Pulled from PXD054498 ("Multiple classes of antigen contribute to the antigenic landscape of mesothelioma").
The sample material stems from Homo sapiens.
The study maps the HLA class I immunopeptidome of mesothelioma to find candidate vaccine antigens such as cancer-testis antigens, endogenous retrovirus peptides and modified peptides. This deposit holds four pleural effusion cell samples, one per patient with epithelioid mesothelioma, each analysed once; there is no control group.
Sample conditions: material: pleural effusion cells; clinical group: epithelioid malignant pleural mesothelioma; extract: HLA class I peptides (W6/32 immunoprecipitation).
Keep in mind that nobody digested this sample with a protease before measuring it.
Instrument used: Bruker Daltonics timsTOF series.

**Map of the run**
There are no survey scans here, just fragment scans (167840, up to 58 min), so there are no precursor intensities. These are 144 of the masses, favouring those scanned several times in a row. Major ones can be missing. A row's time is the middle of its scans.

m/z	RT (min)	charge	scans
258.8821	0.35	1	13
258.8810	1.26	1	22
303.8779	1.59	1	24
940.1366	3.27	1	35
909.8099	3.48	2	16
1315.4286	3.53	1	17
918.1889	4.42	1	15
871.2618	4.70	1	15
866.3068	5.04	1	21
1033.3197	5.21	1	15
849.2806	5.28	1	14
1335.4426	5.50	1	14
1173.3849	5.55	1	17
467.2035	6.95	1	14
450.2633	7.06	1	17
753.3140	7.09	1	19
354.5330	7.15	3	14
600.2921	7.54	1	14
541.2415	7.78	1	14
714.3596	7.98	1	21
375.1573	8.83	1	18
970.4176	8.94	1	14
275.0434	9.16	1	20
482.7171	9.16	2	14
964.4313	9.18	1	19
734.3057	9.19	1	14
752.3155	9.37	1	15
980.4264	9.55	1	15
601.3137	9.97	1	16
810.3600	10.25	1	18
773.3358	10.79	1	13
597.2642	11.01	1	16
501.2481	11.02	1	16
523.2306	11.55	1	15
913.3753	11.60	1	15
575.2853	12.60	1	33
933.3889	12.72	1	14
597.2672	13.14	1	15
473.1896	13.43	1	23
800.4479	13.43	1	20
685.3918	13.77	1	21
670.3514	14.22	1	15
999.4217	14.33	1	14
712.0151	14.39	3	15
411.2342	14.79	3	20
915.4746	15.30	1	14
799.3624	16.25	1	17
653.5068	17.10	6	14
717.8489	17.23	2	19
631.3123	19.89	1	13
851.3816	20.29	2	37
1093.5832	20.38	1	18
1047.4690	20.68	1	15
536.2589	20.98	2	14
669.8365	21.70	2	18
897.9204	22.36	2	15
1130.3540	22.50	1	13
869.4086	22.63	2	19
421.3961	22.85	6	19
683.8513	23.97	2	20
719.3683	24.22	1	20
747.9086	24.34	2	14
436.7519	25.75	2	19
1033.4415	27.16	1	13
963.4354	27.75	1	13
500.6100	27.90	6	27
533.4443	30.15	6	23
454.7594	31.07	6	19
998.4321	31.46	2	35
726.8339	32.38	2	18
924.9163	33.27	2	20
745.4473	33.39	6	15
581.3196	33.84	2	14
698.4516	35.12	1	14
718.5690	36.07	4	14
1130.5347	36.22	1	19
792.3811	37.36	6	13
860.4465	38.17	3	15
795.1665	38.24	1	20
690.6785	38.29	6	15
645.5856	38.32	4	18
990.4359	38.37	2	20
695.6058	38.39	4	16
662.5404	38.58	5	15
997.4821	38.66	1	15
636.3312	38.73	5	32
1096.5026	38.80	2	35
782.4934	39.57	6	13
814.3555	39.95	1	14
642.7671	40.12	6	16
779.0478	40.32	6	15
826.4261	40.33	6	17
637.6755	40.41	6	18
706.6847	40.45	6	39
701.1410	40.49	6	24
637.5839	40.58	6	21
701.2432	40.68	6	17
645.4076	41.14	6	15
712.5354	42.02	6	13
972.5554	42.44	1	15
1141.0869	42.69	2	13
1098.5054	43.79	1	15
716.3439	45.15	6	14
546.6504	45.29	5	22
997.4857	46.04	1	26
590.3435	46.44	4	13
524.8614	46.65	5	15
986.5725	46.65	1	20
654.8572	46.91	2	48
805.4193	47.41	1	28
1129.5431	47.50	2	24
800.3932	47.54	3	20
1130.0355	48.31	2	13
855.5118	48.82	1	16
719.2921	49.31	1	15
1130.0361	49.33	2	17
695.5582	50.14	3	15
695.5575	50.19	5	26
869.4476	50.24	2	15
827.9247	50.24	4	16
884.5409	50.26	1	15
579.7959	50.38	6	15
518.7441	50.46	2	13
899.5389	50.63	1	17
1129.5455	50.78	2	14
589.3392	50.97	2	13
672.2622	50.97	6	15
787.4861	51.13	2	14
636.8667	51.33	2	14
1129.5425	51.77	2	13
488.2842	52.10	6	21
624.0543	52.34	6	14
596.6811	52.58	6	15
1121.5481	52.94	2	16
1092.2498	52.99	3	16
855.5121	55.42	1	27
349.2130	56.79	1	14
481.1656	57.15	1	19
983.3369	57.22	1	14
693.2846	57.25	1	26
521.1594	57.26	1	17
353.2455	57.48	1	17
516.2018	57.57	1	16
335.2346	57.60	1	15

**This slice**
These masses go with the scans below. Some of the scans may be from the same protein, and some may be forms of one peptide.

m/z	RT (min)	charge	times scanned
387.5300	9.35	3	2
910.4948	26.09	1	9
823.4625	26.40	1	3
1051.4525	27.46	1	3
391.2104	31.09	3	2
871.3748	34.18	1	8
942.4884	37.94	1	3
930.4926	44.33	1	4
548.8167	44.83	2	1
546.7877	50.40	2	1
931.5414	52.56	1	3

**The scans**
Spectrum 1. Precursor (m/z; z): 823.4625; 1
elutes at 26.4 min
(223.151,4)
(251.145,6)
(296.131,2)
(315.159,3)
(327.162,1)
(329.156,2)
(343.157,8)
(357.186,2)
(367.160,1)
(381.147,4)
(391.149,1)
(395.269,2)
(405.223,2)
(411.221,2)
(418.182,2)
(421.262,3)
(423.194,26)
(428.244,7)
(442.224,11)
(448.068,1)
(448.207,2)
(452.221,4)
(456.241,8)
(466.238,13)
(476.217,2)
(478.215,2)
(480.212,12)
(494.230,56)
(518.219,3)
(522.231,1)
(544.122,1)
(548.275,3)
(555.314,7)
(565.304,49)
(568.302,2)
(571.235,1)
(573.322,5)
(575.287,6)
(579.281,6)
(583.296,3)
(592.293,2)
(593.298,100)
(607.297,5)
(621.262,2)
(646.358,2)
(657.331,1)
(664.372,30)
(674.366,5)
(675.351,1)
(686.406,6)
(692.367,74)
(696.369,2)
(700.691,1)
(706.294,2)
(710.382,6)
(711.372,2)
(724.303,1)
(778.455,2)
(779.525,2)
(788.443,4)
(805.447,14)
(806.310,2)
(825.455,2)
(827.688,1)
Assigned peaks: 573.322 y6 | 686.406 y7 +I | 251.145 b2 +HI | 423.194 b4 +GD | 494.230 b5 +A | 593.298 b6 +V | 692.367 b7 +V | 555.314 y6-H2O | 476.217 b5-H2O | 575.287 b6-H2O | 674.366 b7-H2O | 223.151 a2 | 466.238 a5 | 565.304 a6 | 664.372 a7 | 805.447 precursor-H2O | 343.157 internal-GDAV
Peptide candidates:
1. HIGDAVVI [probable, 95%]
From: Proliferating cell nuclear antigen (PCNA, P12004)

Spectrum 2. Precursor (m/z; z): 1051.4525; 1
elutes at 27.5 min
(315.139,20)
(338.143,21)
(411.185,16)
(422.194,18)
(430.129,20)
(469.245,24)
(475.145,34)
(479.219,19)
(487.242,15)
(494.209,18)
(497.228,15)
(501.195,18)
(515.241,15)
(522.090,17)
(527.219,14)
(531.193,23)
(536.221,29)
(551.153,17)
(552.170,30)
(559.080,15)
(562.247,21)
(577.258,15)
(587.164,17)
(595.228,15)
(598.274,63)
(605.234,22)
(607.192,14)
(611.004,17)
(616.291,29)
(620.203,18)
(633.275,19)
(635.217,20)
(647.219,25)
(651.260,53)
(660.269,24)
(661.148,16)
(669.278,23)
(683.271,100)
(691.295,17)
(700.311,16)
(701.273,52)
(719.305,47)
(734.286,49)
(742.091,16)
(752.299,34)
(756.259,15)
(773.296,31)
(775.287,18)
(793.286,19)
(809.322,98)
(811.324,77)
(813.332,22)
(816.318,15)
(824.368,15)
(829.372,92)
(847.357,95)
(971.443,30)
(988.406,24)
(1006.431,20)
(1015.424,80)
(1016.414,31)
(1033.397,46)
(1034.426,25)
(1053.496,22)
Assigned peaks: 752.299 y7 | 809.322 y8 +G | 515.241 b6 | 616.291 b7 +T | 719.305 b8 +C | 847.357 b9 +Q | 315.139 y2-H2O | 734.286 y7-H2O | 497.228 b6-H2O | 487.242 a6 | 691.295 a8 | 1034.426 precursor-NH3
Peptide candidates:
1. EIGTGGTCQW [secure, 99%]
From: Protein transport protein Sec23A (SEC23A, Q15436)

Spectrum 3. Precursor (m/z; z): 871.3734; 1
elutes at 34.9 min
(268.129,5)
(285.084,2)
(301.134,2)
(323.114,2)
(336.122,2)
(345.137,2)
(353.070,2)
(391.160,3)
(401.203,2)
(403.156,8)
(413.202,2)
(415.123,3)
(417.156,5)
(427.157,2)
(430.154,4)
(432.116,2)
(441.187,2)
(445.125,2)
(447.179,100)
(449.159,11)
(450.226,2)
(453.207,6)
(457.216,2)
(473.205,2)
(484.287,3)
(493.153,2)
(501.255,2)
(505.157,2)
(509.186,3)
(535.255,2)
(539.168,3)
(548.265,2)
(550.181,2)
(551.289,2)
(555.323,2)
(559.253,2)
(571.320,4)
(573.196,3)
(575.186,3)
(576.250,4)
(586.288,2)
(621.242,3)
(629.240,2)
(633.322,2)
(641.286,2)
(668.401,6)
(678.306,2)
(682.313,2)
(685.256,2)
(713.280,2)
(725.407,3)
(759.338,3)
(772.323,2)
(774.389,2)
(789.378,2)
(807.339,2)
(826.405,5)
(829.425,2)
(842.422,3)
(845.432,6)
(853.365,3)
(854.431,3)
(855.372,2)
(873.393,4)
Assigned peaks: 447.179 b5 | 535.255 y5-H2O | 430.154 b5-NH3 | 853.365 precursor-H2O
Peptide candidates:
1. SSSGQTTGF [uncertain, 50%]
2. YKAGMMGGG [outside chance, 20%]
3. other [outside chance, 30%]
The evidence is split between these peptides.
From: Filaggrin-2 (FLG2, Q5D862), a common contaminant, if the peptide is right

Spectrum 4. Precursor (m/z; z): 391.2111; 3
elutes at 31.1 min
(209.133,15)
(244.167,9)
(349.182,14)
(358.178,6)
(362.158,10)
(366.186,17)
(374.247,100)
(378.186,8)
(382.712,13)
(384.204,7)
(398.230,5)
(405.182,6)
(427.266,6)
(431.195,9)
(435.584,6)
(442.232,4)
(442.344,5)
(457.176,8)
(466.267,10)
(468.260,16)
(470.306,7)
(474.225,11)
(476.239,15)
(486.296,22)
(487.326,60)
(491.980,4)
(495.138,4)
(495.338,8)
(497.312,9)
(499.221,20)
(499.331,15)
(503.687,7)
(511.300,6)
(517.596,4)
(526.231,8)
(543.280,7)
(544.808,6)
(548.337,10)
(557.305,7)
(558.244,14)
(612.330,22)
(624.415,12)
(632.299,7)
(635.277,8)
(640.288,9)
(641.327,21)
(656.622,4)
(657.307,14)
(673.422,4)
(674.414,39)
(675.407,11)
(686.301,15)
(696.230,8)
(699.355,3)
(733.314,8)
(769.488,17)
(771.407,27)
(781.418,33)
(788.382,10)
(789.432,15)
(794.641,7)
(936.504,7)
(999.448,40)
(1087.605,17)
Assigned peaks: 374.247 y3 +KAR | 487.326 y4 +I | 244.167 y4(2+) | 673.422 y5 +W | 468.260 y7(2+) +FD | 384.204 b3 +HVF | 499.221 b4 +D | 470.306 y4-NH3 | 771.407 y6-NH3 | 366.186 b3-H2O | 209.133 a2 | 543.280 internal-DWIK
Peptide candidates:
1. HVFDWIKAR [secure, 98%]
From: Lysophosphatidylserine lipase ABHD12 (ABHD12, Q8N2K0)

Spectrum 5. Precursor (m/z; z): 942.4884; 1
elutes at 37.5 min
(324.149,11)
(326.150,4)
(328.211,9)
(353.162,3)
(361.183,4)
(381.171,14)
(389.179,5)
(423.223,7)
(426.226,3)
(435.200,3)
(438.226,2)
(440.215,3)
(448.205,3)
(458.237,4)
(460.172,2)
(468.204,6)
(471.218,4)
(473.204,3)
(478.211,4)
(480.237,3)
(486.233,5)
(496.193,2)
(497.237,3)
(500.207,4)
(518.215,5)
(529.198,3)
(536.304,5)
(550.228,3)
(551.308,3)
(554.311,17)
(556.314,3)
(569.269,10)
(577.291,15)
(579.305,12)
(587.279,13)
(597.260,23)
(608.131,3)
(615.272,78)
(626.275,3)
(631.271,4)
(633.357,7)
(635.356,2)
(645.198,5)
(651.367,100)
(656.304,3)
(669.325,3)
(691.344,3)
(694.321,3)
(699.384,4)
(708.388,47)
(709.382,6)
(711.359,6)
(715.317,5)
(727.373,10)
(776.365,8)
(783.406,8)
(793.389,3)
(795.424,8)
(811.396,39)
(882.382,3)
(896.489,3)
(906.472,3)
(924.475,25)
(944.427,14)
Assigned peaks: 554.311 y5 | 651.367 y6 +P | 708.388 y7 +G | 795.424 y8 +S | 389.179 b4 | 486.233 b5 +P | 615.272 b6 +E | 811.396 b8 +PV | 536.304 y5-H2O | 633.357 y6-H2O | 597.260 b6-H2O | 694.321 b7-H2O | 793.389 b8-H2O | 361.183 a4 | 458.237 a5 | 587.279 a6 | 783.406 a8 | 924.475 precursor-H2O | 324.149 internal-PPE | 381.171 internal-GPPE | 423.223 internal-PEPV | 709.382 y7+i
Peptide candidates:
1. FSGPPEPVL [secure, 99%]
From: Protein transport protein Sec23A (SEC23A, Q15436)

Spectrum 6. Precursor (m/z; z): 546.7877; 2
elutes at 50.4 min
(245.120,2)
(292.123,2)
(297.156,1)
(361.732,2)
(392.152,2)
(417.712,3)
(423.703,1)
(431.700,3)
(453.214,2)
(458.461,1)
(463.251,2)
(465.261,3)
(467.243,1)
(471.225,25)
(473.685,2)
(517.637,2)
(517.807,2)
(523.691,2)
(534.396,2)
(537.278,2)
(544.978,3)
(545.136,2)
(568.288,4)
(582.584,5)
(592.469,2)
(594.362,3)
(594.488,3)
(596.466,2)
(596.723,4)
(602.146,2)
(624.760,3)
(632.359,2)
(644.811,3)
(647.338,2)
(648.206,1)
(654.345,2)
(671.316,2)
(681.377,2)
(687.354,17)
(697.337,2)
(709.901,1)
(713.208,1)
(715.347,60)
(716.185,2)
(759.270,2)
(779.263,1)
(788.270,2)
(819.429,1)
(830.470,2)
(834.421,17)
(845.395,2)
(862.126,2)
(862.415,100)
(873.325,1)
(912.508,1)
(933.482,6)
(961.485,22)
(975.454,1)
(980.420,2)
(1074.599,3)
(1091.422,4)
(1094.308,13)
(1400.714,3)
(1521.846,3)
Assigned peaks: 471.225 b4 | 568.288 b5 +P | 715.347 b6 +F | 862.415 b7 +F | 431.700 b7(2+) | 961.485 b8 +V | 453.214 b4-H2O | 697.337 b6-H2O | 845.395 b7-NH3 | 687.354 a6 | 834.421 a7 | 933.482 a8
Peptide candidates:
1. ERANPFFVL [favoured, 75%]
2. other [outside chance, 25%]
From: TBC1 domain family member 9B (TBC1D9B, Q66K14), if the peptide is right

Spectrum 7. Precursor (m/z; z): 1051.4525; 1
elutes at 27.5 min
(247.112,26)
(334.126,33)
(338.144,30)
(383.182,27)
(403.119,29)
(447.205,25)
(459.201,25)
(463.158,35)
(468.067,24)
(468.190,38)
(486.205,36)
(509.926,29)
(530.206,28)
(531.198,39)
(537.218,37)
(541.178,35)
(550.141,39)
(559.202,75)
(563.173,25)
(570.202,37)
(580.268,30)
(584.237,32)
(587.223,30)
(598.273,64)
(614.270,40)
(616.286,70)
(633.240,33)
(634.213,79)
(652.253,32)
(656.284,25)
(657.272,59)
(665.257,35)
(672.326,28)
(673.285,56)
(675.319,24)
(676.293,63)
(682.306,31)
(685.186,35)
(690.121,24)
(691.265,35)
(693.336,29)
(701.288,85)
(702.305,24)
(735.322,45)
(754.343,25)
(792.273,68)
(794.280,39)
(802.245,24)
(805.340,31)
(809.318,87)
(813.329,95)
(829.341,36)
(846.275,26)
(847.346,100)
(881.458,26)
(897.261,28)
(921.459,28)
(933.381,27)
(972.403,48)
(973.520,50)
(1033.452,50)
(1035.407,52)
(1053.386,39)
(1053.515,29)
Same precursor as scan 2 and at about the same time. Recurring here: that scan's b7, b9 and y8.
Assigned peaks: 537.218 y4 | 809.318 y8 | 616.286 b7 | 847.346 b9 +CQ | 633.240 y6-H2O | 634.213 y6-NH3 | 792.273 y8-NH3 | 598.273 b7-H2O | 701.288 b8-H2O | 829.341 b9-H2O | 1033.452 precursor-H2O
Peptide candidates:
1. EIGTGGTCQW [probable, 90%]
From: Protein transport protein Sec23A (SEC23A, Q15436)

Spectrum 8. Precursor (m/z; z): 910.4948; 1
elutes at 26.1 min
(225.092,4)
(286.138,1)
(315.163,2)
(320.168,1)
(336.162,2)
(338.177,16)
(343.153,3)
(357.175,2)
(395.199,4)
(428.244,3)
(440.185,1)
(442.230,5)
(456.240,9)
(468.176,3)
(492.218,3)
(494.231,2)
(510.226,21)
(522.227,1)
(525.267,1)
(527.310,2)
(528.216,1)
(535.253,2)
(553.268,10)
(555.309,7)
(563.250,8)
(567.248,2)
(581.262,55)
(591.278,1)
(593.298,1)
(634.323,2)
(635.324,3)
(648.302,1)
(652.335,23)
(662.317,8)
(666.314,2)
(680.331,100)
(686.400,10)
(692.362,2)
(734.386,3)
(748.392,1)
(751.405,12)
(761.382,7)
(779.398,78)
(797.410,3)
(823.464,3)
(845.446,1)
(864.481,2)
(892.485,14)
Against scan 1, this peptide measures about 87.03 Da heavier. The peaks in common include that scan's y7. Moved by the same mass: that scan's b2 to 338.177 (b3 here), b4 to 510.226 (b5 here), b5 to 581.262 (b6 here), b6 to 680.331 (b7 here), b7 to 779.398 (b8 here).
Assigned peaks: 686.400 y7 | 823.464 y8 +H | 225.092 b2 +SH | 338.177 b3 +I | 395.199 b4 +G | 510.226 b5 +D | 581.262 b6 +A | 680.331 b7 +V | 779.398 b8 +V | 555.309 y6-H2O | 492.218 b5-H2O | 563.250 b6-H2O | 662.317 b7-H2O | 761.382 b8-H2O | 553.268 a6 | 652.335 a7 | 751.405 a8 | 892.485 precursor-H2O | 286.138 internal-IGD | 343.153 internal-GDAV | 357.175 internal-IGDA
Peptide candidates:
1. SHIGDAVVI [secure, 99%]
From: Proliferating cell nuclear antigen (PCNA, P12004)

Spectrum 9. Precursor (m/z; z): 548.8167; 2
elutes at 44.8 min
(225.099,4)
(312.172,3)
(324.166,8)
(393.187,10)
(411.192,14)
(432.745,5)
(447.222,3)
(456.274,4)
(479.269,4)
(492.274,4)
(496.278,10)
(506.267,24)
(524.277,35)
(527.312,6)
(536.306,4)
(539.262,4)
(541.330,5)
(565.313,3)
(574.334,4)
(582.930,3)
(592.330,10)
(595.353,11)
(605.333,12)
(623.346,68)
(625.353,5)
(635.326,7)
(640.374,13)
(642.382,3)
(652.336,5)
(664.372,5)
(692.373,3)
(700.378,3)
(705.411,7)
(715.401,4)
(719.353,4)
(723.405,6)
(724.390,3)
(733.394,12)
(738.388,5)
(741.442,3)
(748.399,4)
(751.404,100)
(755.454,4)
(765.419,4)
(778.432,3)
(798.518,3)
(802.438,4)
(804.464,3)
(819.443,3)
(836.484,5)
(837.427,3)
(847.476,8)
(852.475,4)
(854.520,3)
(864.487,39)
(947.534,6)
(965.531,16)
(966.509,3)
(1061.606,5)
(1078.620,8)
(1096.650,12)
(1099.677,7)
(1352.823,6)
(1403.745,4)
Assigned peaks: 225.099 b2 +SH | 324.166 b3 +V | 411.192 b4 +S | 524.277 b5 +L | 623.346 b6 +V | 312.172 b6(2+) | 751.404 b7 +Q | 864.487 b8 +L | 432.745 b8(2+) | 965.531 b9 +T | 456.274 y4-H2O | 755.454 y7-H2O | 854.520 y8-H2O | 393.187 b4-H2O | 506.267 b5-H2O | 605.333 b6-H2O | 733.394 b7-H2O | 947.534 b9-H2O | 496.278 a5 | 595.353 a6 | 723.405 a7 | 836.484 a8
Peptide candidates:
1. SHVSLVQLTL [secure, 99%]
From: Proliferating cell nuclear antigen (PCNA, P12004)

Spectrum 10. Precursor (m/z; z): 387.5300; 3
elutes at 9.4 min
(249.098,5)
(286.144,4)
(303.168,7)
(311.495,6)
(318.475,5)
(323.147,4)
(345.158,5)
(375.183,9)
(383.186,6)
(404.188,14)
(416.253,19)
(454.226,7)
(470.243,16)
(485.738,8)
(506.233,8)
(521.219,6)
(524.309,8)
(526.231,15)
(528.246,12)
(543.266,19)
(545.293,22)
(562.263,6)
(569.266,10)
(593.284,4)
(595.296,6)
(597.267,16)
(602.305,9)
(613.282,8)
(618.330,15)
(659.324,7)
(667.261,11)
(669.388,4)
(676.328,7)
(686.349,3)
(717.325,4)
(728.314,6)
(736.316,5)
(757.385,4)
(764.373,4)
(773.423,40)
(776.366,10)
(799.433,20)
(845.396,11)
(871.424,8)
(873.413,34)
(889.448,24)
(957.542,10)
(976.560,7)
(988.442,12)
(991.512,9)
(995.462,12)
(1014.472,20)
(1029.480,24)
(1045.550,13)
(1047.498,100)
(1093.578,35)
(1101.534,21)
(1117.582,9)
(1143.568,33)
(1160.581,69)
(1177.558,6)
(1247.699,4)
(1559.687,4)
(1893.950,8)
Assigned peaks: none made
Peptide candidates: no peptide assigned

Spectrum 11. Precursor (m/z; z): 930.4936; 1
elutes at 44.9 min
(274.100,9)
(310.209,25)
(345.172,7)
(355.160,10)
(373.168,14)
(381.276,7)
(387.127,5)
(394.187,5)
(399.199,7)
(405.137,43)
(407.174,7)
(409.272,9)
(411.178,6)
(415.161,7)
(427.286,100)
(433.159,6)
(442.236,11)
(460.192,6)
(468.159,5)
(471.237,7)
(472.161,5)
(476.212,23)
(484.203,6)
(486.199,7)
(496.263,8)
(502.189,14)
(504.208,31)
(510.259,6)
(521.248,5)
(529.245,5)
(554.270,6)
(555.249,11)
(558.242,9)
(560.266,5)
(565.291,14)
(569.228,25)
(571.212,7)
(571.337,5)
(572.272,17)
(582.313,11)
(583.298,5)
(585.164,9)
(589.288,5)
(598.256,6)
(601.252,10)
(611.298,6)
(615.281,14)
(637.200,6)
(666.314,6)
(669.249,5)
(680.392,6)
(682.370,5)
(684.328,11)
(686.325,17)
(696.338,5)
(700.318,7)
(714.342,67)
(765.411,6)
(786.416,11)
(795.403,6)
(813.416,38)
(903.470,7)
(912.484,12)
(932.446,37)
Assigned peaks: 427.286 y4 | 405.137 b4 | 504.208 b5 +V | 601.252 b6 +P | 714.342 b7 +L | 813.416 b8 +V | 409.272 y4-H2O | 387.127 b4-H2O | 486.199 b5-H2O | 696.338 b7-H2O | 795.403 b8-H2O | 476.212 a5 | 912.484 precursor-H2O | 274.100 internal-SAD | 310.209 internal-VPL | 373.168 internal-SADV
Peptide candidates:
1. MSADVPLVV [secure, 99%]
From: Proliferating cell nuclear antigen (PCNA, P12004)

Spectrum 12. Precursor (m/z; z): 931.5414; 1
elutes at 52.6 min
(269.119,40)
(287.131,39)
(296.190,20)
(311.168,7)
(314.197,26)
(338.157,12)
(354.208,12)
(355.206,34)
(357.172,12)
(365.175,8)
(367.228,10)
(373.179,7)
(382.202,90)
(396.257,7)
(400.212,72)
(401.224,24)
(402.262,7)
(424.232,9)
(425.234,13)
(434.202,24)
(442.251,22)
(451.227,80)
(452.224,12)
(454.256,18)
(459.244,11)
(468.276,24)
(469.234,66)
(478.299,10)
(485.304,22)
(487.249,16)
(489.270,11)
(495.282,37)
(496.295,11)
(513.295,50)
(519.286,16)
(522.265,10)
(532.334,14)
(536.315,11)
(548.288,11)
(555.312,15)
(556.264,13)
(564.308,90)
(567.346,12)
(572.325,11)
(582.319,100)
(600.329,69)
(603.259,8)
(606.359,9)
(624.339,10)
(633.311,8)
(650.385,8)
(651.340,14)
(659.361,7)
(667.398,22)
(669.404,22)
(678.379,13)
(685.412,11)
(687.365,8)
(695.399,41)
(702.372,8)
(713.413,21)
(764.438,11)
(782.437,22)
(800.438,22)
Assigned peaks: 532.334 y5 | 287.131 b3 +AQS | 400.212 b4 +L | 513.295 b5 +I | 600.329 b6 +S | 713.413 b7 +I | 800.438 b8 +S | 401.224 y4-H2O | 382.202 b4-H2O | 495.282 b5-H2O | 582.319 b6-H2O | 695.399 b7-H2O | 782.437 b8-H2O | 485.304 a5 | 572.325 a6 | 685.412 a7
Peptide candidates:
1. AQSLISISL [probable, 95%]
From: Immediate early response gene 5-like protein (IER5L, Q5T953)

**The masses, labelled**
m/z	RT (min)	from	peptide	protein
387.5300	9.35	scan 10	no label	-
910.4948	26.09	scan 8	SHIGDAVVI	PCNA
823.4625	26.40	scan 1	HIGDAVVI	PCNA
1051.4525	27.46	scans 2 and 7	EIGTGGTCQW	SEC23A
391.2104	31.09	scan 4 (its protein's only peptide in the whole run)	HVFDWIKAR	ABHD12 (rests on one peptide)
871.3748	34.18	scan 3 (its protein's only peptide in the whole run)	SSSGQTTGF (only a guess)	FLG2, a contaminant, if the peptide is right (rests on one peptide)
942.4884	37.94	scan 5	FSGPPEPVL	SEC23A
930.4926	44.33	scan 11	MSADVPLVV	PCNA
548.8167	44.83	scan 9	SHVSLVQLTL	PCNA
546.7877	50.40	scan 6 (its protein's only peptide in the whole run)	ERANPFFVL (uncertain)	TBC1D9B, if the peptide is right (rests on one peptide)
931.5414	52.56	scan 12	AQSLISISL	IER5L

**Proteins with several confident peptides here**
- Scans 1, 8, 9 and 11: 4 peptides of Proliferating cell nuclear antigen (PCNA, P12004). These scans cover residues 43-52, 152-160 and 229-237 of its 261 residues.
- Scans 2, 5 and 7: 2 peptides of Protein transport protein Sec23A (SEC23A, Q15436). These scans cover residues 437-446 and 628-636 of its 765 residues.